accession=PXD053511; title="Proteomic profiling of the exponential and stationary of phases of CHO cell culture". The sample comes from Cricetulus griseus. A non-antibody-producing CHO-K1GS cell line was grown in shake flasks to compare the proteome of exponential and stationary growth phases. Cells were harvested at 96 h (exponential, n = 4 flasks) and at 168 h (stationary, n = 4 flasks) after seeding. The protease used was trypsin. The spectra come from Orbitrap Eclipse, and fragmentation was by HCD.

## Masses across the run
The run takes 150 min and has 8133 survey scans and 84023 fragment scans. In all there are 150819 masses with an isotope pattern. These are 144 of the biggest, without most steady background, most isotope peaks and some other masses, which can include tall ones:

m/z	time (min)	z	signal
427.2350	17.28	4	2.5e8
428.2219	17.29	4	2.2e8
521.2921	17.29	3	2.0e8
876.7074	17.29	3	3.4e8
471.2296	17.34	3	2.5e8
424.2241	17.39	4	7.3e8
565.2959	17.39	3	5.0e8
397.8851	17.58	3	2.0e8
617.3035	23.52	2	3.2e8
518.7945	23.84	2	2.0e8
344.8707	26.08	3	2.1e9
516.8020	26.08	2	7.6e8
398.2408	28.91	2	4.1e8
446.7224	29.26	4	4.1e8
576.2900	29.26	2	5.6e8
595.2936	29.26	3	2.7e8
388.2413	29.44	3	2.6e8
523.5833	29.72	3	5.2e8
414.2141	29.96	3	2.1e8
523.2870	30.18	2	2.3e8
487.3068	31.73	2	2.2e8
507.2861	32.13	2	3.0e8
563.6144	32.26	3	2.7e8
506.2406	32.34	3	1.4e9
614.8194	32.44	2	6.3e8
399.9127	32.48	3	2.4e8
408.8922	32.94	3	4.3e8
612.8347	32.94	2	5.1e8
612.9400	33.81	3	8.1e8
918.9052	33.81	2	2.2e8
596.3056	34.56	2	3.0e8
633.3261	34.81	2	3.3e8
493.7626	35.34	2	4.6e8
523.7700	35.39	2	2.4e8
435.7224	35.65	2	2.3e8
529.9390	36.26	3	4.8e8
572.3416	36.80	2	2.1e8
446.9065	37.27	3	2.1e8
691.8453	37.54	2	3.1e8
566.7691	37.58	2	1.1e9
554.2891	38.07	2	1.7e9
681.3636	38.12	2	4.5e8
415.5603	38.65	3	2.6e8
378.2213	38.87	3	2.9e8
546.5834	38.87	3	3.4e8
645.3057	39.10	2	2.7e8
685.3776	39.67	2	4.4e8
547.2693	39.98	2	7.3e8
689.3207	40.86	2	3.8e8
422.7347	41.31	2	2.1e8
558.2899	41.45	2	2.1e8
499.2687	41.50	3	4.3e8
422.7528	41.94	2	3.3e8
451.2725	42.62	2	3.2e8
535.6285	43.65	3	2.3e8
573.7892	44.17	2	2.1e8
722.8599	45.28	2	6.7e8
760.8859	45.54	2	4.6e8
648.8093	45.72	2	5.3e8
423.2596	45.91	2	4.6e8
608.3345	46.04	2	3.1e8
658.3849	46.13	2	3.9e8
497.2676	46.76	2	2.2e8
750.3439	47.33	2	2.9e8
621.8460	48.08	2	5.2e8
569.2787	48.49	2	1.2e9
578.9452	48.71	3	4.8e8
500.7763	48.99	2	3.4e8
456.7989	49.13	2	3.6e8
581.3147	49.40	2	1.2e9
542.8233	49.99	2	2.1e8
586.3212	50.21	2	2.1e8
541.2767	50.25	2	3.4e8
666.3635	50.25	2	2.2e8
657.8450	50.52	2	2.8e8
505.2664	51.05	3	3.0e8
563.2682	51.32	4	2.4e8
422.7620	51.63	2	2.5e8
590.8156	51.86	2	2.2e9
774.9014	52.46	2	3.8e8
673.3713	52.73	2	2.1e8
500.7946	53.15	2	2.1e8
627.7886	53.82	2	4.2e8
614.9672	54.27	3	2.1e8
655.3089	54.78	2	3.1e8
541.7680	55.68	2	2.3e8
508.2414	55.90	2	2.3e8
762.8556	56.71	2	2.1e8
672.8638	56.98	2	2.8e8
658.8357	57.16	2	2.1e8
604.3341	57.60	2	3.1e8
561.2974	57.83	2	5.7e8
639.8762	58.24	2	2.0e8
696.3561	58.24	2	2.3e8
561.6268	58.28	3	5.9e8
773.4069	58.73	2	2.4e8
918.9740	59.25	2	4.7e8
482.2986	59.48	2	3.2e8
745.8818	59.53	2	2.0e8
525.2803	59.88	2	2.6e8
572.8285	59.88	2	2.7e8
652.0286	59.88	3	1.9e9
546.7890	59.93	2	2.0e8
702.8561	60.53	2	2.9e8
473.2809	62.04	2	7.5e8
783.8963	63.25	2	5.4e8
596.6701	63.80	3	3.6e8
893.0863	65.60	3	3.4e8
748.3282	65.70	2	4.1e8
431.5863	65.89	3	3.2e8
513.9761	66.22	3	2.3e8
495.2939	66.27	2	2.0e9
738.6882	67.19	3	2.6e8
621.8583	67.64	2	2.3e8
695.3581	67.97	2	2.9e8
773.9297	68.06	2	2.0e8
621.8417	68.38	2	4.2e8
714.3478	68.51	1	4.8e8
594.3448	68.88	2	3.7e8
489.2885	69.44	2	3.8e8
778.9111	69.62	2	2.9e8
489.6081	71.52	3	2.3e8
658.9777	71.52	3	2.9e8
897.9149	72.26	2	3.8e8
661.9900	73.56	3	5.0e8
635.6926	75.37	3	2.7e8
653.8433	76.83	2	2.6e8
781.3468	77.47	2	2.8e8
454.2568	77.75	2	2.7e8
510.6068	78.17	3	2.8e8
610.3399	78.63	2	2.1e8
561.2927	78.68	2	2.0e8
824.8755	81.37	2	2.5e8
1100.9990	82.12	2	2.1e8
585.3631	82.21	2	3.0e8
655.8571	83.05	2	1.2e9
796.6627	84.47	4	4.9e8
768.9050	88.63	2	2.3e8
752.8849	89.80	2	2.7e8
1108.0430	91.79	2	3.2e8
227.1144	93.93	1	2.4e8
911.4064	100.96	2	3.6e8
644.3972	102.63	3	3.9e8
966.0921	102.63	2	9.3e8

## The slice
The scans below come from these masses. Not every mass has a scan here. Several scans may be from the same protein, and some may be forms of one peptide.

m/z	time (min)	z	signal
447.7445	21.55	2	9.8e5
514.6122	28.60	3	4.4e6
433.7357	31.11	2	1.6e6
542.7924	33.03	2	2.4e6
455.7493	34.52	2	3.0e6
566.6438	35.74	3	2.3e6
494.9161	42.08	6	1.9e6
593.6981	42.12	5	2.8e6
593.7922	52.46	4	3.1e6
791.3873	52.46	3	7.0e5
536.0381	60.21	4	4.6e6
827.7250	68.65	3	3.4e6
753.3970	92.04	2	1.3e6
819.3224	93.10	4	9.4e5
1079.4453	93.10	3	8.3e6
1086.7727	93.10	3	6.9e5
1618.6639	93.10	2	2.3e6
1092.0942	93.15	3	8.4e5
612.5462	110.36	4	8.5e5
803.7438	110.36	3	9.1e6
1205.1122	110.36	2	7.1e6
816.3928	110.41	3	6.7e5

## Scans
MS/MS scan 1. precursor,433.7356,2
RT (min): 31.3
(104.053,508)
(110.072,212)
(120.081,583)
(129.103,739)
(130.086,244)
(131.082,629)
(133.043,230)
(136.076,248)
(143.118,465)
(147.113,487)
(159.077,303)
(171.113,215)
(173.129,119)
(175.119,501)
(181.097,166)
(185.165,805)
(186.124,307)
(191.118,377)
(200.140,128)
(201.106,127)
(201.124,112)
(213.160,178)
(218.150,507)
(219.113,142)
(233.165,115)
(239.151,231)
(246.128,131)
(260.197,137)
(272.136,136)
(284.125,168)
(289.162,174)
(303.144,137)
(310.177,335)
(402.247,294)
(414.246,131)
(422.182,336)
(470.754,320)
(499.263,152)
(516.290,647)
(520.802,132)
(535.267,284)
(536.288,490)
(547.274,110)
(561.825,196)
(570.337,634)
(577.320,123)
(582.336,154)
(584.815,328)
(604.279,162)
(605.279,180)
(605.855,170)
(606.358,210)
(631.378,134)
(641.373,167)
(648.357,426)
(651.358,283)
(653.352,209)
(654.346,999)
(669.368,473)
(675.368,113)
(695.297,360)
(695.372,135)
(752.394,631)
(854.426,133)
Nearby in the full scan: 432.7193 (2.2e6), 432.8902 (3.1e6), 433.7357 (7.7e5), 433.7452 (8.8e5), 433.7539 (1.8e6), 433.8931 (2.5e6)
Call: AFASTLEK
ID confidence: 0.70
Other contenders: NVYTEIK 0.15; anything else 0.15
Protein: RIKEN cDNA 2510039O18 gene (Kiaa2013, A0A8C2MN60), if the peptide is right
Fragment annotation (best match): F immonium = 120.08, y1-18 = 129.10, y1-17 = 130.09, y1 = 147.11, a2 = 191.12, b2 = 219.11, y5(2+) = 289.16, y5 = 577.32, y6 = 648.36

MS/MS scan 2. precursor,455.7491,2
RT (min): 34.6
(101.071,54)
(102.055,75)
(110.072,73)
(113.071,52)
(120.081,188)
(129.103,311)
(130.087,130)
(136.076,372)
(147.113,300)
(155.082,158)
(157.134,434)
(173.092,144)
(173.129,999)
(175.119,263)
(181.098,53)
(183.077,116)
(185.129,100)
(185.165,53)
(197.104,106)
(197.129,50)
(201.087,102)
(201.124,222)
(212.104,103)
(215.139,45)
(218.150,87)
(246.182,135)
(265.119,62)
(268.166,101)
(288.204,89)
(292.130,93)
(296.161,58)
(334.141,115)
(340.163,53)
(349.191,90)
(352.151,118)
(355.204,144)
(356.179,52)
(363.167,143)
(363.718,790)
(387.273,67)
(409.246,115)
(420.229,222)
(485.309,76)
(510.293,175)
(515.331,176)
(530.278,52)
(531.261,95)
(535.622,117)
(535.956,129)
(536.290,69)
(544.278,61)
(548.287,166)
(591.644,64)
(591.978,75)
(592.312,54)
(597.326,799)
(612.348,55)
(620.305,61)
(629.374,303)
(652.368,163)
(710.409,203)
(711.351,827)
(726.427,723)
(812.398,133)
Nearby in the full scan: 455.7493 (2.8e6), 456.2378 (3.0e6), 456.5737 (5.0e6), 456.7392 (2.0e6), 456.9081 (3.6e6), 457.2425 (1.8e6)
Call: EAISTYVK
ID confidence: 0.99
Other contenders: none
Protein: Protein SCO1 homolog, mitochondrial isoform X2 (LOC100770124, A0A3L7GMK4)
Fragment annotation: a1 = 102.06, y1-18 = 129.10, y1-17 = 130.09, Y immonium = 136.08, y1 = 147.11, a2 = 173.09, b2-18 = 183.08, b2 = 201.09, y2 = 246.18, b3-18 = 296.16, int. STY-18 = 334.14, int. STY = 352.15, y3 = 409.25, y4 = 510.29, y5 = 597.33, y6 = 710.41

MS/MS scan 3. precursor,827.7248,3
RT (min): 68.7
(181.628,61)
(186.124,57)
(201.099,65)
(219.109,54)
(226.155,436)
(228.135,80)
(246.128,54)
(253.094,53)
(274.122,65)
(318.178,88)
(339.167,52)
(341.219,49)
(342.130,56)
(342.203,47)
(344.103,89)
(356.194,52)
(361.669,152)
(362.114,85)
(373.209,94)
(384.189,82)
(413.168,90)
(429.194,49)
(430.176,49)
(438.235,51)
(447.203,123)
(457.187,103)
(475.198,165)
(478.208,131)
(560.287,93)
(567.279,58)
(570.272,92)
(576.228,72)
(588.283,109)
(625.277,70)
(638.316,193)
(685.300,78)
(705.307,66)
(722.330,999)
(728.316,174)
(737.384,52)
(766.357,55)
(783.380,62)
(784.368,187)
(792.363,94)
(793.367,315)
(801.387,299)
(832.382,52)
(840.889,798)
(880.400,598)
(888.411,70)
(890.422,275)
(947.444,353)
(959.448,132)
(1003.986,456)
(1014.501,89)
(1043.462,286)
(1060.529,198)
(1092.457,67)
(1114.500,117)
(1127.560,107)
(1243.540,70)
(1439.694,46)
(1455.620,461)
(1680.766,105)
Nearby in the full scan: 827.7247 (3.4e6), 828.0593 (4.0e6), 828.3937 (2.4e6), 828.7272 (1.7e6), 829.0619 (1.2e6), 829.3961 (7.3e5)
Call: GGSC[Carbamidomethyl]LLNVPKPDEAYSAPFC[Carbamidomethyl]GNK
ID confidence: 0.99
Other contenders: none
Protein: ADAM metallopeptidase domain 9 (A0A8C2N4U5)
Fragment annotation: int. PK = 226.16, int. LN = 228.14, int. C[Carbamidomethyl]L-28 = 246.13, int. C[Carbamidomethyl]L = 274.12, y3 = 318.18, int. LLN = 341.22, int. PDE = 342.13, b4-18 = 344.10, y6(2+) = 361.67, b4 = 362.11, int. PDEA = 413.17, int. PKPD = 438.24, a5 = 447.20, b5-18 = 457.19, b5 = 475.20, y4 = 478.21, a6 = 560.29, int. PKPDE = 567.28, b6-18 = 570.27, int. PDEAY = 576.23, b6 = 588.28, y5 = 625.28, int. PKPDEA = 638.32, b7-17 = 685.30, y6-17 = 705.31, y6 = 722.33, y13(2+) = 728.32, b8-18 = 783.38, b8-17 = 784.37, y14(2+) = 792.36, y7 = 793.37, b8 = 801.39, y15-17(2+) = 832.38, y15(2+) = 840.89, y8 = 880.40, y16(2+) = 890.42, y17(2+) = 947.44, y18(2+) = 1003.99, y9 = 1043.46, y19(2+) = 1060.53, y10 = 1114.50, y11 = 1243.54, y13 = 1455.62, y15 = 1680.77

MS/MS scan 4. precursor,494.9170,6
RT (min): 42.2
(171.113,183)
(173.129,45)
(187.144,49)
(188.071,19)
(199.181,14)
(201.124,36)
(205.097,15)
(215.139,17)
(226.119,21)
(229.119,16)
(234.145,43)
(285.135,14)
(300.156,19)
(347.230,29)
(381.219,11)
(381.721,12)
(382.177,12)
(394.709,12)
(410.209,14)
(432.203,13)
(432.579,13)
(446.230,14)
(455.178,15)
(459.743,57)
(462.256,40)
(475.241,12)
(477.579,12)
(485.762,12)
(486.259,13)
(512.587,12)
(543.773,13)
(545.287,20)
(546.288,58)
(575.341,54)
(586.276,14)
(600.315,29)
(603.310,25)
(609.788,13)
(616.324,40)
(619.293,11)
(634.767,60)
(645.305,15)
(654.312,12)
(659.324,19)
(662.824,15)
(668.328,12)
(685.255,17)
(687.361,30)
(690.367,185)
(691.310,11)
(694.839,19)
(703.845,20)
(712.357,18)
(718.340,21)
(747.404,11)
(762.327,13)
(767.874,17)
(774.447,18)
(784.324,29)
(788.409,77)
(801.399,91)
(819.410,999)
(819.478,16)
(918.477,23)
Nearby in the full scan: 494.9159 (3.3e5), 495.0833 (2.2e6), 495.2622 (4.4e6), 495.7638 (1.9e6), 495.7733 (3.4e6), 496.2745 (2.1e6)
Call: VPGNFHVSTHSATAQPQNPDMTHIIHK
ID confidence: 0.60
Other contenders: anything else 0.40
Protein: UPF0474 protein C5orf41-like (I79_007131, G3H9Q1), if the peptide is right
Fragment annotation: y12(3+) = 477.58, y9(2+) = 546.29, y10(2+) = 603.31, b13-18(2+) = 659.32, b13(2+) = 668.33, b14-18(2+) = 694.84, b14(2+) = 703.85, b15(2+) = 767.87
Probable co-eluting peptide: AVEDLDLSK (2+), giving b2 = 171.11, y2 = 234.15, b3 = 300.16, y3 = 347.23, y4 = 462.26, y5 = 575.34, y6 = 690.37, y7 = 819.41, y8 = 918.48

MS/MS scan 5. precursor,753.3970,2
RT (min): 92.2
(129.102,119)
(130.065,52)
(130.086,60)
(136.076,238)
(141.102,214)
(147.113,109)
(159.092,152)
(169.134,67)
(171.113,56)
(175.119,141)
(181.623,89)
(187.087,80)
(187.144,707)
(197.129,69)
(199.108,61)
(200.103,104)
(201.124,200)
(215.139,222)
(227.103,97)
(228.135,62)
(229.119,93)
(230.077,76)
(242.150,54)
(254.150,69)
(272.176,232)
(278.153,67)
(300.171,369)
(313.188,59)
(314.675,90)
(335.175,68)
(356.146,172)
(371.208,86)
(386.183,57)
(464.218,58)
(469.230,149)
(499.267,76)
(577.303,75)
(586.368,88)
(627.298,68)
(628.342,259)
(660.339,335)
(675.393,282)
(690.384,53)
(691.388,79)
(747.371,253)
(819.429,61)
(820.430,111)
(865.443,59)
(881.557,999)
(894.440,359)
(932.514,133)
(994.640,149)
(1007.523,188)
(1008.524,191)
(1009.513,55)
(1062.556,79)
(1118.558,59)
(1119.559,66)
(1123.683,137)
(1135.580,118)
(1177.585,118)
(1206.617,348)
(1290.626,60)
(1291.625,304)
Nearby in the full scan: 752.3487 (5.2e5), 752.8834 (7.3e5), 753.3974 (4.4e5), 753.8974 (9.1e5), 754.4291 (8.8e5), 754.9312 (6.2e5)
Call: LWAQLFSPGVEMK
ID confidence: 0.98
Other contenders: none
Protein: RIKEN cDNA 2510039O18 gene (Kiaa2013, A0A8C2MN60)
Fragment annotation: y1-18 = 129.10, y1-17 = 130.09, y1 = 147.11, W immonium = 159.09, int. PGV = 254.15, a2 = 272.18, y2 = 278.15, b2 = 300.17, int. AQL = 313.19, b3 = 371.21, int. WAQ = 386.18, b4 = 499.27, y6 = 660.34, y7 = 747.37, y8 = 894.44, y9 = 1007.52, y9+i = 1008.52, y10-17 = 1118.56, y10-17+i = 1119.56, y10 = 1135.58, y11 = 1206.62
Probable co-eluting peptide: TLNDELEIIEGMK (2+), giving b2 = 215.14, y3 = 335.18, y4 = 464.22, y5 = 577.30, y6 = 690.38, y7 = 819.43, y8 = 932.51, y11 = 1290.63

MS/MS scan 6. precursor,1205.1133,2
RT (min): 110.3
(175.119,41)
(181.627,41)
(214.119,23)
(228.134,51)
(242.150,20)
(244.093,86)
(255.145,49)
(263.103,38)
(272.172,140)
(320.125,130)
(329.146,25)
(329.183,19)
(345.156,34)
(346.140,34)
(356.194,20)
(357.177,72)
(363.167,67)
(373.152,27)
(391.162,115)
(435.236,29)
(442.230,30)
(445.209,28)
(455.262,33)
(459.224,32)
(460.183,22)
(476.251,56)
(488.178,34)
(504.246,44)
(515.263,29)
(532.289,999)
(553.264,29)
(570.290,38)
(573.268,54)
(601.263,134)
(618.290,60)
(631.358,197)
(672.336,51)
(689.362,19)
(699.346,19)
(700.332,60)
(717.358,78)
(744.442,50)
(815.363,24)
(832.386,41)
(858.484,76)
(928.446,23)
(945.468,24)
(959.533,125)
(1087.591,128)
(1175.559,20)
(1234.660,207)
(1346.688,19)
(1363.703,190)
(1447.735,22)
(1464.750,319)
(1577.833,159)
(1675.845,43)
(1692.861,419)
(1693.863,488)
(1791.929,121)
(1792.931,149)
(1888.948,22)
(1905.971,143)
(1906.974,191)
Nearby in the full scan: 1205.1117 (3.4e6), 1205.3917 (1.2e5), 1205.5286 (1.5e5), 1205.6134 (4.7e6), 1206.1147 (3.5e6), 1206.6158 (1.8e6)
Call: FDGALNVDLTEFQTNLVPYPR
ID confidence: 0.99
Other contenders: none
Protein: Tubulin alpha-1B chain (TUBA1B, P68361) (or a close relative)
Fragment annotation: y1 = 175.12, int. NV = 214.12, int. LN = 228.13, int. GAL = 242.15, int. DGA = 244.09, y2-17 = 255.15, b2 = 263.10, y2 = 272.17, b3 = 320.13, int. NVD = 329.15, int. TNL = 329.18, int. GALN = 356.19, int. DGAL = 357.18, a4 = 363.17, b4-18 = 373.15, b4 = 391.16, y3 = 435.24, int. LNVD = 442.23, a5 = 476.25, b5 = 504.25, y4-17 = 515.26, y4 = 532.29, b6-17 = 601.26, b6 = 618.29, y5 = 631.36, a7 = 689.36, b7-18 = 699.35, b7-17 = 700.33, b7 = 717.36, y6 = 744.44, b8-17 = 815.36, b8 = 832.39, y7 = 858.48, b9-17 = 928.45, b9 = 945.47, y8 = 959.53, y9 = 1087.59, b11 = 1175.56, y10 = 1234.66, y11 = 1363.70, y12-17 = 1447.74, y12 = 1464.75, y13 = 1577.83, y14-17 = 1675.85, y14 = 1692.86, y14+i = 1693.86, y15 = 1791.93, y15+i = 1792.93, y16-17 = 1888.95, y16 = 1905.97, y16+i = 1906.97

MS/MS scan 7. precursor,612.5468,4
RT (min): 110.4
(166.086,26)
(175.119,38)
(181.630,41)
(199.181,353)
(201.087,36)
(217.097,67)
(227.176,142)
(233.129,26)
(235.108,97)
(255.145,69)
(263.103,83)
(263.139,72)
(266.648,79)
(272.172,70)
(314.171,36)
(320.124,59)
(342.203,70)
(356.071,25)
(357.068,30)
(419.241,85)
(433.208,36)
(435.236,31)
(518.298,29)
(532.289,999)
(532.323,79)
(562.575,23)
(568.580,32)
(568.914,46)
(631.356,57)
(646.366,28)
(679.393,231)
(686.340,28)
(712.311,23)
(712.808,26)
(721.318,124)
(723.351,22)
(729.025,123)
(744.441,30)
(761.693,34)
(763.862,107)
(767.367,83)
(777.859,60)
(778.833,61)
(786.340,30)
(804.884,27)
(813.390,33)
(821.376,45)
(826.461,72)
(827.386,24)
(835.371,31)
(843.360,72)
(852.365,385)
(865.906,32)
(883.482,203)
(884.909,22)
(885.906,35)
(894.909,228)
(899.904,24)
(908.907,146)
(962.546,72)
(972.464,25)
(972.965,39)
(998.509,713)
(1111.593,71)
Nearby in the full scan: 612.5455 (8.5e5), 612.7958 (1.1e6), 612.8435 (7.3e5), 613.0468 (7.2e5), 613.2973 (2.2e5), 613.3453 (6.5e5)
Compared with scan 6, this peptide measures about 37.95 Da heavier. The peaks in common include that scan's b2, b3, y1, y2, y3, y4, y5 and y6.
Call: FDGALNVDLTEFQTNLVPYPR + a calcium ion in place of two protons (+37.947 Da) (site open)
ID confidence: 0.90
Other contenders: none
Protein: Tubulin alpha-1B chain (TUBA1B, P68361) (or a close relative)
Fragment annotation: y1 = 175.12, a2 = 235.11, y2-17 = 255.15, b2 = 263.10, y4(2+) = 266.65, y2 = 272.17, b3 = 320.12, y3 = 435.24, y4 = 532.29, y5 = 631.36, y6 = 744.44, y14(2+) = 865.91, y16(2+) = 972.46, y16(2+)+i = 972.97

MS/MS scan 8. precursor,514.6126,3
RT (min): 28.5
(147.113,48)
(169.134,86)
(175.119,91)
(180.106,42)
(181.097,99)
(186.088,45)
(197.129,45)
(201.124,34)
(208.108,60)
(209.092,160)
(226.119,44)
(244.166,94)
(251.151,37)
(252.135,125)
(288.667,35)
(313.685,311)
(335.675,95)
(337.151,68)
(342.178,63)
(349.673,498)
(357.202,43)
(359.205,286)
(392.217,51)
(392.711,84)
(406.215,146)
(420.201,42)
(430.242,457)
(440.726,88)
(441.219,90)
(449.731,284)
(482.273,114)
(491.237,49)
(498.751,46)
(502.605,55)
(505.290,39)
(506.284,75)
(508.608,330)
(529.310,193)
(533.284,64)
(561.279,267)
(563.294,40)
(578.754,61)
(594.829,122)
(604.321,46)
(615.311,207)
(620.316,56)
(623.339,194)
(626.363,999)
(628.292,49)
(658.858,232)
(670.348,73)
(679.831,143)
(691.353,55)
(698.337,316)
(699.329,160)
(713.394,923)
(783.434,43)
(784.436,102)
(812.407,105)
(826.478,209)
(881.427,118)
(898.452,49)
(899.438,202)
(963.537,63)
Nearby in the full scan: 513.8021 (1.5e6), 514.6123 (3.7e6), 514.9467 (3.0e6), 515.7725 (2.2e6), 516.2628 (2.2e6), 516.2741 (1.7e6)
Call: QPAGPQHISPVAPSR
ID confidence: 0.99
Other contenders: none
Protein: ADAM metallopeptidase domain 9 (A0A8C2N4U5)
Fragment annotation: int. PV-28 = 169.13, y1 = 175.12, y3(2+) = 180.11, int. PV = 197.13, int. IS = 201.12, b2-18 = 208.11, b2-17 = 209.09, b2 = 226.12, int. HI = 251.15, y6(2+) = 313.69, b4-17 = 337.15, y3-17 = 342.18, b7-18(2+) = 349.67, y7(2+) = 357.20, y3 = 359.21, b8-18(2+) = 406.22, int. GPQH = 420.20, y4 = 430.24, b9-18(2+) = 449.73, y9(2+) = 482.27, b10-17(2+) = 498.75, precursor-18(3+) = 508.61, y5 = 529.31, b6-18 = 561.28, int. PQHIS = 563.29, y11(2+) = 594.83, y12(2+) = 623.34, y6 = 626.36, y13(2+) = 658.86, b7-18 = 698.34, b7-17 = 699.33, y7 = 713.39, b8-17 = 812.41, y8 = 826.48, b9-18 = 898.45, b9-17 = 899.44, y9 = 963.54

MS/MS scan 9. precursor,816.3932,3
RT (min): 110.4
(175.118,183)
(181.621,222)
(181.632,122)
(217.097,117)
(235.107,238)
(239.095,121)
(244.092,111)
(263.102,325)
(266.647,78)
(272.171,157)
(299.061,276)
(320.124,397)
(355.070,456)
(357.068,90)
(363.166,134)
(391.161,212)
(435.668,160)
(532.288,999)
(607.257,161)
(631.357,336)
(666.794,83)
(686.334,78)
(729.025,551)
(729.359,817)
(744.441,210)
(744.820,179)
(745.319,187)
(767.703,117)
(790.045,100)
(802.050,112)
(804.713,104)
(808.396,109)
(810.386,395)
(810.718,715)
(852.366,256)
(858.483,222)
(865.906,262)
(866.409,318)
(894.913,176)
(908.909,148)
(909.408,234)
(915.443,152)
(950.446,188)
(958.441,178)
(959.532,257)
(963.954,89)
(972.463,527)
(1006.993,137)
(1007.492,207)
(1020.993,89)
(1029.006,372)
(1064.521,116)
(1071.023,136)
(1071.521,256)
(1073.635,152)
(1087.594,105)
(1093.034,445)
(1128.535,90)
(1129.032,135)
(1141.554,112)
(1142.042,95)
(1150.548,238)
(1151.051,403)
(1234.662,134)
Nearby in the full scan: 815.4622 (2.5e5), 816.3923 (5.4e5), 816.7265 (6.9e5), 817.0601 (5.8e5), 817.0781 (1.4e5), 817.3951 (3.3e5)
Same neutral mass as scan 7, at another charge and at about the same time. A modification may sit on another residue here, which would move the fragments between the two sites. Recurring here: scan 7's y1, y2, y4, y4(2+), y5, y6, y14(2+) and y16(2+).
Call: FDGALNVDLTEFQTNLVPYPR and a calcium ion in place of two protons (+37.947 Da), position not fixed by the fragments
ID confidence: 0.90
Other contenders: none
Protein: Tubulin alpha-1B chain (TUBA1B, P68361) (or a close relative)
Fragment annotation: y1 = 175.12, a2 = 235.11, int. DGA = 244.09, b2 = 263.10, y4(2+) = 266.65, y2 = 272.17, b3 = 320.12, a4 = 363.17, b4 = 391.16, y4 = 532.29, y5 = 631.36, y19(3+) = 729.03, y19(3+)+i = 729.36, y6 = 744.44, precursor-18(3+) = 810.39, precursor-17(3+) = 810.72, y7 = 858.48, y14(2+) = 865.91, y14(2+)+i = 866.41, y15(2+) = 915.44, y8 = 959.53, y16-17(2+) = 963.95, y16(2+) = 972.46, y17(2+) = 1029.01, y18(2+) = 1064.52, y9 = 1087.59, y19(2+) = 1093.03, y20-17(2+) = 1142.04, y20(2+) = 1150.55, y20(2+)+i = 1151.05, y10 = 1234.66

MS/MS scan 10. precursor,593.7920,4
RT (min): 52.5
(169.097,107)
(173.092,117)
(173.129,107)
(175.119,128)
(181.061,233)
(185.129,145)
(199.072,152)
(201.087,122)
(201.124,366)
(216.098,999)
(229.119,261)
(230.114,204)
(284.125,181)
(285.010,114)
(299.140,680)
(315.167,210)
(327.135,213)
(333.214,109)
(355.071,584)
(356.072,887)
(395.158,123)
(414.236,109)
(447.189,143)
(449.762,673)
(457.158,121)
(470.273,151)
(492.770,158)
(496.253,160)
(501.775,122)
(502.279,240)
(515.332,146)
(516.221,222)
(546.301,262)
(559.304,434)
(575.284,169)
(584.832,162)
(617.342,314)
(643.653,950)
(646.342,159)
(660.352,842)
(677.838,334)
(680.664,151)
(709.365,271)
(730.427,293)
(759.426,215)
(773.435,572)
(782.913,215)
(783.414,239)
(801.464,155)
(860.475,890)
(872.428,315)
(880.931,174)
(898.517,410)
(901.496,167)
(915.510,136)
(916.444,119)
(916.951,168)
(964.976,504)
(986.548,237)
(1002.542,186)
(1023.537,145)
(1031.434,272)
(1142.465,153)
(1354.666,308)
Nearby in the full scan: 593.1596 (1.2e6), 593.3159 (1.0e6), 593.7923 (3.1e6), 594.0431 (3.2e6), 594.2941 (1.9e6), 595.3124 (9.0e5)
Call: SQVEPADYKPDEDPALFHSVK
ID confidence: 0.99
Other contenders: none
Protein: Phosphatidylinositol transfer protein beta isoform (Pitpnb, A0A8C2LMD0)
Fragment annotation: b2-17 = 199.07, b2 = 216.10, int. PAD = 284.13, b3 = 315.17, y3 = 333.21, int. PADY = 447.19, y8(2+) = 449.76, int. PDED = 457.16, y4 = 470.27, int. PADYK = 575.28, y5 = 617.34, y17(3+) = 643.65, y12(2+) = 677.84, y6 = 730.43, y7 = 801.46, y15(2+) = 880.93, y8 = 898.52, y16(2+) = 916.44, y16(2+)+i = 916.95, y17(2+) = 964.98, y12 = 1354.67
Probable co-eluting peptide: YYTLEEIQK (2+), giving b2 = 327.14, y5 = 646.34, y6 = 759.43, y7 = 860.48, y8 = 1023.54

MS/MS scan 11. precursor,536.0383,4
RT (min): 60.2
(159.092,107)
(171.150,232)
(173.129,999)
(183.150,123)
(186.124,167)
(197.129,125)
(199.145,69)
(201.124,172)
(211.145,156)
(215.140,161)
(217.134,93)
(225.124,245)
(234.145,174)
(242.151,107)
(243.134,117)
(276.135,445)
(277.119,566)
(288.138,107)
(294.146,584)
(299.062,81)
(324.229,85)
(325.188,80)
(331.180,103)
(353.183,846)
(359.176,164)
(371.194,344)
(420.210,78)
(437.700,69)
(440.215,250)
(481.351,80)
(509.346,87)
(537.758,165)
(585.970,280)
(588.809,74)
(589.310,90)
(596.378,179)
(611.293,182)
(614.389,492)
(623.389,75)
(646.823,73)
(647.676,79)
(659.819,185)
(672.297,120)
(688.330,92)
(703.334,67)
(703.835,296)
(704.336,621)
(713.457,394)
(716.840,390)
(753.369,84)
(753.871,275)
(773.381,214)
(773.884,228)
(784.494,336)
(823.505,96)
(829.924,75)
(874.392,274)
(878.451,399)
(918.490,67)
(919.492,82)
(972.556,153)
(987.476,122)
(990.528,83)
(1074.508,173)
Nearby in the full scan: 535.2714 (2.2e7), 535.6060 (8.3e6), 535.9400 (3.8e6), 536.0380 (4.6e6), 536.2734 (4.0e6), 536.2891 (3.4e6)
Call: SIGKPLLGGPFSLTTHDGESK
ID confidence: 0.99
Other contenders: none
Protein: Protein SCO1 homolog, mitochondrial isoform X2 (LOC100770124, A0A3L7GMK4)
Fragment annotation: a2 = 173.13, b2 = 201.12, y2 = 234.15, b5(2+) = 242.15, int. PLL = 324.23, int. LGGP = 325.19, y4 = 420.21, y8(2+) = 437.70, y12(3+) = 440.22, y10(2+) = 537.76, y17(3+) = 585.97, b6 = 596.38, y11(2+) = 611.29, y19(3+) = 647.68, y12(2+) = 659.82, y6 = 672.30, y13(2+) = 688.33, y14(2+) = 716.84, y15(2+) = 773.38, y15(2+)+i = 773.88, b9 = 823.51, y16(2+) = 829.92, y8 = 874.39, y17(2+) = 878.45, y9 = 987.48, y10 = 1074.51
Probable co-eluting peptide: VGMAVGSPLLK (2+), giving b3 = 288.14, b4 = 359.18, y6 = 614.39, y7 = 713.46, y8 = 784.49, y10 = 972.56

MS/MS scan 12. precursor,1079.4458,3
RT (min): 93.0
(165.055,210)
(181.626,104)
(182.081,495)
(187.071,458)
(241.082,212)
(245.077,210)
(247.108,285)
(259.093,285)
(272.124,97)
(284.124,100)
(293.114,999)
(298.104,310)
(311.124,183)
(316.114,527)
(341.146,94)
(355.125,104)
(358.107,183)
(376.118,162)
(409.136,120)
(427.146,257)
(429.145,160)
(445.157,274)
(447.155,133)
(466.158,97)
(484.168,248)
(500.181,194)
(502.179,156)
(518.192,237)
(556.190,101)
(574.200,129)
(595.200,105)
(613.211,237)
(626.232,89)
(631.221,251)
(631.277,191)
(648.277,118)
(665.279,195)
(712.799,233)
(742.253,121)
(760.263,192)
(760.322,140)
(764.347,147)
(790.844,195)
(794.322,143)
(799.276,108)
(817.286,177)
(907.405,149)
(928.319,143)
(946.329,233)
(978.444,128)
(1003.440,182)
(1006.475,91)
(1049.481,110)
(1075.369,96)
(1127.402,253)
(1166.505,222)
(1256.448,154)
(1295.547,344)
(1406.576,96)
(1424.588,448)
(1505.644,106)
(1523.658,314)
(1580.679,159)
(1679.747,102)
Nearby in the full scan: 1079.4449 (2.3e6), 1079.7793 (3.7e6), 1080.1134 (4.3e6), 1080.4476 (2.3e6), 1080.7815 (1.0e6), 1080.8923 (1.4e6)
Call: EDMAALEKDYEEVGVDSVEGEGEEEGEEY
ID confidence: 0.99
Other contenders: none
Protein: Tubulin alpha-1B chain (TUBA1B, P68361) (or a close relative)
Fragment annotation: y1 = 182.08, int. EG = 187.07, int. EE-18 = 241.08, b2 = 245.08, int. EE = 259.09, int. GVD = 272.12, y2-18 = 293.11, int. EGE-18 = 298.10, y2 = 311.12, int. EGE = 316.11, b3-18 = 358.11, b3 = 376.12, b4-18 = 429.15, int. EGEE = 445.16, b4 = 447.16, b5-18 = 500.18, b5 = 518.19, y5 = 626.23, b6 = 631.28, b11(2+) = 648.28, b12(2+) = 712.80, b7 = 760.32, b14(2+) = 790.84, b9 = 1003.44, y10 = 1127.40, b10 = 1166.51, y11 = 1256.45, b11 = 1295.55, b12-18 = 1406.58, b12 = 1424.59, b13-18 = 1505.64, b13 = 1523.66, b14 = 1580.68, b15 = 1679.75

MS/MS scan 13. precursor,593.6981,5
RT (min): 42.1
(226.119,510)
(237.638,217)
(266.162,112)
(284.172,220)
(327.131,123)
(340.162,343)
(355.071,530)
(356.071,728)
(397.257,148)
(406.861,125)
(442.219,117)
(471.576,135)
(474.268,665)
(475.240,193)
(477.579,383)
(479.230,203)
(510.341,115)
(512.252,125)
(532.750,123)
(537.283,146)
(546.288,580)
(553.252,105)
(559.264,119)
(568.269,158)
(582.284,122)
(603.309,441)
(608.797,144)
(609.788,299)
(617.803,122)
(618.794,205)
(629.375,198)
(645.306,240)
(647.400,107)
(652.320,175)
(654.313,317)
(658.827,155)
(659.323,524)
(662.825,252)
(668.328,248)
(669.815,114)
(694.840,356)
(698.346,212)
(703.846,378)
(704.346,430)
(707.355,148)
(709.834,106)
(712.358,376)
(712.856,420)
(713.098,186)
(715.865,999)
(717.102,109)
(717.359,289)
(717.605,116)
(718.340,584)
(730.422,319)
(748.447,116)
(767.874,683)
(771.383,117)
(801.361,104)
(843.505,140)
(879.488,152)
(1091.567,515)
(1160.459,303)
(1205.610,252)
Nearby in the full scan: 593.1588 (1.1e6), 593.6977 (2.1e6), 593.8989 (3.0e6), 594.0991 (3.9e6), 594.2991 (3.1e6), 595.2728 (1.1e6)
Call: VPGNFHVSTHSATAQPQNPDMTHIIHK
ID confidence: 0.99
Other contenders: none
Protein: UPF0474 protein C5orf41-like (I79_007131, G3H9Q1)
Fragment annotation: int. QP = 226.12, y2-18 = 266.16, y2 = 284.17, int. NPD = 327.13, int. PQN = 340.16, y3 = 397.26, y12(3+) = 477.58, y4 = 510.34, b15(3+) = 512.25, y9-18(2+) = 537.28, y9(2+) = 546.29, int. PGNFH = 553.25, b11(2+) = 582.28, y10(2+) = 603.31, b12-18(2+) = 608.80, b12(2+) = 617.80, y5 = 647.40, b6 = 652.32, y11-17(2+) = 658.83, b13-18(2+) = 659.32, b13(2+) = 668.33, b14-18(2+) = 694.84, b14(2+) = 703.85, b14(2+)+i = 704.35, y12-17(2+) = 707.36, y12(2+) = 715.87, y6 = 748.45, b15(2+) = 767.87, y13-17(2+) = 771.38, y7 = 879.49, y9 = 1091.57, y10 = 1205.61

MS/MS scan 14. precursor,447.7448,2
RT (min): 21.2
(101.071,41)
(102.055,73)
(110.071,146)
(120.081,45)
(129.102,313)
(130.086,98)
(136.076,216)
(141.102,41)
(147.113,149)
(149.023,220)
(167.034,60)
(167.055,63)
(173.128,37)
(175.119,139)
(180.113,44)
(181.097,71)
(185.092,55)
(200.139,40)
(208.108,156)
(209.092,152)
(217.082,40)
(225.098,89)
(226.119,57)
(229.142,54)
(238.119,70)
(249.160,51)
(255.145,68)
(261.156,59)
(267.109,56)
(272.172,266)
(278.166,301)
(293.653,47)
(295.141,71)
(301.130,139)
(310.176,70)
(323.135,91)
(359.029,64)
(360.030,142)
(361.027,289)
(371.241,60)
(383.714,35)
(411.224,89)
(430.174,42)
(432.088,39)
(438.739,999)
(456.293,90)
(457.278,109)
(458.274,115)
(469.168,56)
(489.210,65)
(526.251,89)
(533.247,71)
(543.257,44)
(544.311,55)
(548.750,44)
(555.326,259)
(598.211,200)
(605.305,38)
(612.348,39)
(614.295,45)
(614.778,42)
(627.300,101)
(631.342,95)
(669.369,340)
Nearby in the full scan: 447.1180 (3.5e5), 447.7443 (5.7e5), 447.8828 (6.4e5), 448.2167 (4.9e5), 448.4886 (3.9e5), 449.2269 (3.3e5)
Call: QPGGPSVPR
ID confidence: 0.99
Other contenders: none
Protein: ADAM metallopeptidase domain 9 (A0A8C2N4U5)
Fragment annotation: a1 = 101.07, y1 = 175.12, int. PS = 185.09, b2-18 = 208.11, b2-17 = 209.09, b2 = 226.12, a3 = 255.15, y2 = 272.17, y5(2+) = 278.17, b4-17 = 323.14, y3 = 371.24, y8(2+) = 383.71, precursor-18(2+) = 438.74, y4 = 458.27, y5 = 555.33, b7-18 = 605.31, y6 = 612.35, y7 = 669.37

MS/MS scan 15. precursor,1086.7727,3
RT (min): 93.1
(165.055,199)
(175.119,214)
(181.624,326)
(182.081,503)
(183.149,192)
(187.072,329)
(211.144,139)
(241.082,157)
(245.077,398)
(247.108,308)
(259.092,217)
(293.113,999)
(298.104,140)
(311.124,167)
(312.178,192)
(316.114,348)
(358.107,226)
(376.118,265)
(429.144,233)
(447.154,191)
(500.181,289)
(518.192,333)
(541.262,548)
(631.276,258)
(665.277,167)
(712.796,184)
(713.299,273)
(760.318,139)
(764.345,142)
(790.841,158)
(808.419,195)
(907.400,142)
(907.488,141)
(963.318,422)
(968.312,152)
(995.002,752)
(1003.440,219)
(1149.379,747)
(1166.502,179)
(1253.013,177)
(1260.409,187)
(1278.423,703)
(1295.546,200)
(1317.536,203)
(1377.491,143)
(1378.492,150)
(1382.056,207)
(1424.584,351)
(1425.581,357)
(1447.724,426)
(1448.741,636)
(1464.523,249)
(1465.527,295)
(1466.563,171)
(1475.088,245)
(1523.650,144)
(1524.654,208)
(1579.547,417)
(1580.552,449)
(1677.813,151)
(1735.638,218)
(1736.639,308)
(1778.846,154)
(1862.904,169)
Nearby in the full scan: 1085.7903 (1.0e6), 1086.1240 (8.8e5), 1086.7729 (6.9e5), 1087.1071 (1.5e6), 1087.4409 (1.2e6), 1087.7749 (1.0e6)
Compared with scan 12, the neutral mass is about 21.98 Da heavier. Shared peaks include that scan's b10, b11, b12, b12(2+), b13, b14(2+), y1 and y2. Moved by the same mass: scan 12's y10 to 1149.38, y11 to 1278.42.
Call: EDMAALEKDYEEVGVDSVEGEGEEEGEEY plus a sodium ion in place of a proton (+21.982 Da), site not determined
ID confidence: 0.90
Other contenders: none
Protein: Tubulin alpha-1B chain (TUBA1B, P68361) (or a close relative)
Fragment annotation: y1 = 182.08, int. EG = 187.07, int. EE-18 = 241.08, b2 = 245.08, int. EE = 259.09, y2-18 = 293.11, int. EGE-18 = 298.10, y2 = 311.12, int. EGE = 316.11, b3-18 = 358.11, b3 = 376.12, b4-18 = 429.14, b4 = 447.15, b5-18 = 500.18, b5 = 518.19, b6 = 631.28, b12(2+) = 712.80, b12(2+)+i = 713.30, b7 = 760.32, b14(2+) = 790.84, y8 = 963.32, b9 = 1003.44, y10 = 1149.38, b10 = 1166.50, y11-18 = 1260.41, y11 = 1278.42, b11 = 1295.55, y12 = 1377.49, y12+i = 1378.49, b12 = 1424.58, b12+i = 1425.58, y13 = 1464.52, y13+i = 1465.53, b13 = 1523.65, b13+i = 1524.65, y14 = 1579.55, y14+i = 1580.55, y16 = 1735.64, y16+i = 1736.64

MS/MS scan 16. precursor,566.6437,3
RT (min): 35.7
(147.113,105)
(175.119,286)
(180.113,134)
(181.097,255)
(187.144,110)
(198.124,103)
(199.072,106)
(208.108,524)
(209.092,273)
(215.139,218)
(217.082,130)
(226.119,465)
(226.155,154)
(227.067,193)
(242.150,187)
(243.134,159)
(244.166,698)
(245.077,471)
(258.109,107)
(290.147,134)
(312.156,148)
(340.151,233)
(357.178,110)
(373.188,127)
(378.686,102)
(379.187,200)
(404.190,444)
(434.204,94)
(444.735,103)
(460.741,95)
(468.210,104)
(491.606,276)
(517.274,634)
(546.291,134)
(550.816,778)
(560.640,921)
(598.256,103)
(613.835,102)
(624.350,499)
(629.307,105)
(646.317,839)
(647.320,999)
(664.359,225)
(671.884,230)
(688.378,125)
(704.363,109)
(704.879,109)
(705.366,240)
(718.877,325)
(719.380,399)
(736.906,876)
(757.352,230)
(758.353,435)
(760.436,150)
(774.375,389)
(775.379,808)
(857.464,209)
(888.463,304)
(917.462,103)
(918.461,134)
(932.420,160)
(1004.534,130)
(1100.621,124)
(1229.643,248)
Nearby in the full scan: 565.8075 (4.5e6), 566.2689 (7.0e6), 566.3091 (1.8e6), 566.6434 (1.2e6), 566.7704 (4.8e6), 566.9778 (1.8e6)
Call: QPPQFPSRPPPPQPK
ID confidence: 0.99
Other contenders: none
Protein: ADAM metallopeptidase domain 9 (A0A8C2N4U5)
Fragment annotation: y1 = 147.11, a2 = 198.12, b2-18 = 208.11, b2-17 = 209.09, b2 = 226.12, y2-18 = 226.16, y2 = 244.17, int. PQF = 373.19, b4-17 = 434.20, b8-18(2+) = 460.74, y13(3+) = 491.61, y10(2+) = 550.82, precursor-18(3+) = 560.64, y11(2+) = 624.35, y12(2+) = 688.38, b13-18(2+) = 718.88, b13-18(2+)+i = 719.38, y13(2+) = 736.91, y7 = 760.44, y10 = 1100.62, b11 = 1229.64
Probable co-eluting peptide: EDLQELNDR (2+), giving y1 = 175.12, b2 = 245.08, y2 = 290.15, y3 = 404.19, y4 = 517.27, y5 = 646.32, y6 = 774.38

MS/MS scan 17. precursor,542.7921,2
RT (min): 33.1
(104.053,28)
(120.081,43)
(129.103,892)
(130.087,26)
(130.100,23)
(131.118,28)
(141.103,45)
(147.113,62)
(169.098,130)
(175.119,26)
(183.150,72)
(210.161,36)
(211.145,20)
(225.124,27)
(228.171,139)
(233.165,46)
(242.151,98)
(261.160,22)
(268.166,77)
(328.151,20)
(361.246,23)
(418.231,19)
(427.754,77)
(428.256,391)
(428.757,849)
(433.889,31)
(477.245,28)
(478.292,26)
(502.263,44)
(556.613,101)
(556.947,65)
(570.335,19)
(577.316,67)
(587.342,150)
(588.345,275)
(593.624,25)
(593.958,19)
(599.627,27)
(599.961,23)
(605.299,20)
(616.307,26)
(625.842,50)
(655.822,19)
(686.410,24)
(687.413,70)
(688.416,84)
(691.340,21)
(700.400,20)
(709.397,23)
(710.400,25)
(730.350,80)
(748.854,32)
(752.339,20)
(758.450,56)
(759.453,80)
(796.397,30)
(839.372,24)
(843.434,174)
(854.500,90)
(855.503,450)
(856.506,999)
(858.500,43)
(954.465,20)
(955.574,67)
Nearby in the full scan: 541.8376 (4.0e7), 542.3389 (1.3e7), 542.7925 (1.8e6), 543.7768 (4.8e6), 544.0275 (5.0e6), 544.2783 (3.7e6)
Call: IQINNPTER
ID confidence: 0.90
Other contenders: none
Protein: RIKEN cDNA 2510039O18 gene (Kiaa2013, A0A8C2MN60)
Fragment annotation: y1 = 175.12, b2-17 = 225.12, b2 = 242.15, y8-18(2+) = 477.25, y4 = 502.26, y5 = 616.31, y6 = 730.35, y7 = 843.43, y8-17 = 954.47
Probable co-eluting peptide: KVPAVPETLK (2+), giving y1 = 147.11, b2 = 228.17, y3 = 361.25, y5 = 587.34, y6 = 686.41, y8 = 854.50

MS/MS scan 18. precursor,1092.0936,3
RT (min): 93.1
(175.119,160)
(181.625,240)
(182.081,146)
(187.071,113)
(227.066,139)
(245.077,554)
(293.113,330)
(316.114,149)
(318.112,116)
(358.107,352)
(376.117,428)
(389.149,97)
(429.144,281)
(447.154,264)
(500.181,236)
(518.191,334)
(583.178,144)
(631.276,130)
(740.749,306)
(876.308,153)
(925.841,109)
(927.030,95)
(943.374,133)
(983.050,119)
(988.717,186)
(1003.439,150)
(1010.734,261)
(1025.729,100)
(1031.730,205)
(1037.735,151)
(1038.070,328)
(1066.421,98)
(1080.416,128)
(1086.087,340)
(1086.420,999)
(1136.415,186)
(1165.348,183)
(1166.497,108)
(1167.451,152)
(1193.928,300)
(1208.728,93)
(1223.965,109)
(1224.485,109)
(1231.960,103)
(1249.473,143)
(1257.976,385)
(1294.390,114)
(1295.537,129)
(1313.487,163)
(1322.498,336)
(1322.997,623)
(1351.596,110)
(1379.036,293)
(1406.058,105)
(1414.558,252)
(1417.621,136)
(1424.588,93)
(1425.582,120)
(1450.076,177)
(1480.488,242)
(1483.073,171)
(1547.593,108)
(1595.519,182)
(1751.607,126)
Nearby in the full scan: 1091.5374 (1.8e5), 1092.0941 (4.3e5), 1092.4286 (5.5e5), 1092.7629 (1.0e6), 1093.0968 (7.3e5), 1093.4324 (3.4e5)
Compared with scan 12, the neutral mass is about 37.94 Da heavier. Shared peaks include scan 12's b4, b5, b6, b9, b10, b11, b12 and y1. Moved by the same mass: scan 12's y11 to 1294.39.
Call: EDMAALEKDYEEVGVDSVEGEGEEEGEEY with a calcium ion in place of two protons (+37.947 Da) (unlocalised)
ID confidence: 0.90
Other contenders: none
Protein: Tubulin alpha-1B chain (TUBA1B, P68361) (or a close relative)
Fragment annotation: y1 = 182.08, int. GE = 187.07, b2-18 = 227.07, b2 = 245.08, y2-18 = 293.11, int. EGE = 316.11, int. DMA = 318.11, b3-18 = 358.11, b3 = 376.12, int. DMAA = 389.15, b4-18 = 429.14, b4 = 447.15, b5-18 = 500.18, b5 = 518.19, b6 = 631.28, b9 = 1003.44, y27(3+) = 1010.73, precursor-18(3+) = 1086.09, precursor-17(3+) = 1086.42, b10 = 1166.50, y22-17(2+) = 1249.47, y22(2+) = 1257.98, y11 = 1294.39, b11 = 1295.54, y23-18(2+) = 1313.49, y23(2+) = 1322.50, y23(2+)+i = 1323.00, y24(2+) = 1379.04, y25(2+) = 1414.56, b12 = 1424.59, b12+i = 1425.58, y26(2+) = 1450.08, y13 = 1480.49, y14 = 1595.52, y16 = 1751.61

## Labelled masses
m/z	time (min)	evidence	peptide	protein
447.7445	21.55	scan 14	QPGGPSVPR	ADAM metallopeptidase domain 9 (A0A8C2N4U5)
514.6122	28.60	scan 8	QPAGPQHISPVAPSR	ADAM metallopeptidase domain 9 (A0A8C2N4U5)
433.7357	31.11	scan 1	AFASTLEK (uncertain)	RIKEN cDNA 2510039O18 gene (A0A8C2MN60), if the peptide is right
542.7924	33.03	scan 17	IQINNPTER	RIKEN cDNA 2510039O18 gene (A0A8C2MN60)
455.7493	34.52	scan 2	EAISTYVK	Protein SCO1 homolog, mitochondrial isoform X2 (A0A3L7GMK4)
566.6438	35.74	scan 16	QPPQFPSRPPPPQPK	ADAM metallopeptidase domain 9 (A0A8C2N4U5)
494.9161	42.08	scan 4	VPGNFHVSTHSATAQPQNPDMTHIIHK (uncertain)	UPF0474 protein C5orf41-like (G3H9Q1), if the peptide is right
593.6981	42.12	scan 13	VPGNFHVSTHSATAQPQNPDMTHIIHK	UPF0474 protein C5orf41-like (G3H9Q1)
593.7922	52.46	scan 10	SQVEPADYKPDEDPALFHSVK	Pitpnb
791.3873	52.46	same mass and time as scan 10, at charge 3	SQVEPADYKPDEDPALFHSVK	Pitpnb
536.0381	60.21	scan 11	SIGKPLLGGPFSLTTHDGESK	Protein SCO1 homolog, mitochondrial isoform X2 (A0A3L7GMK4)
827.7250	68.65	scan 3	GGSC[Carbamidomethyl]LLNVPKPDEAYSAPFC[Carbamidomethyl]GNK	ADAM metallopeptidase domain 9 (A0A8C2N4U5)
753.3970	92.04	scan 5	LWAQLFSPGVEMK	RIKEN cDNA 2510039O18 gene (A0A8C2MN60)
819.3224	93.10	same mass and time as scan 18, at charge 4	EDMAALEKDYEEVGVDSVEGEGEEEGEEY + a calcium ion in place of two protons (+37.947 Da) (site open)	TUBA1B (or a close relative)
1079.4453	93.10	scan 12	EDMAALEKDYEEVGVDSVEGEGEEEGEEY	TUBA1B (or a close relative)
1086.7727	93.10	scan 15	EDMAALEKDYEEVGVDSVEGEGEEEGEEY + a sodium ion in place of a proton (+21.982 Da) (site open)	TUBA1B (or a close relative)
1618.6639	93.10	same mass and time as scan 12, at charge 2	EDMAALEKDYEEVGVDSVEGEGEEEGEEY	TUBA1B (or a close relative)
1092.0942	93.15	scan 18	EDMAALEKDYEEVGVDSVEGEGEEEGEEY with a calcium ion in place of two protons (+37.947 Da); the site is not settled	TUBA1B (or a close relative)
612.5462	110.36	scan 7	FDGALNVDLTEFQTNLVPYPR, carrying a calcium ion in place of two protons (+37.947 Da) at an undetermined site	TUBA1B (or a close relative)
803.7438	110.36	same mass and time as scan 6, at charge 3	FDGALNVDLTEFQTNLVPYPR	TUBA1B (or a close relative)
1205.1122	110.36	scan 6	FDGALNVDLTEFQTNLVPYPR	TUBA1B (or a close relative)
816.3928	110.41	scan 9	FDGALNVDLTEFQTNLVPYPR, carrying a calcium ion in place of two protons (+37.947 Da) at an undetermined site	TUBA1B (or a close relative)

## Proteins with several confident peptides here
- Scans 2 and 11: 2 peptides of Protein SCO1 homolog, mitochondrial isoform X2 (LOC100770124, A0A3L7GMK4). These scans cover residues 116-136 and 197-204 of its 287 residues.
- Scans 3, 8, 14 and 16: 4 peptides of ADAM metallopeptidase domain 9 (A0A8C2N4U5). These scans cover residues 398-420, 747-755, 765-779 and 805-819 of its 842 residues.
- Scans 5 and 17: 2 peptides of RIKEN cDNA 2510039O18 gene (Kiaa2013, A0A8C2MN60). These scans cover residues 206-214 and 337-349 of its 634 residues. Scan 1 may belong here too.
- Scans 6, 7, 9, 12, 15 and 18: 2 peptides of Tubulin alpha-1B chain (TUBA1B, P68361). These scans cover residues 244-264 and 423-451 of its 451 residues. Each could also come from a close relative.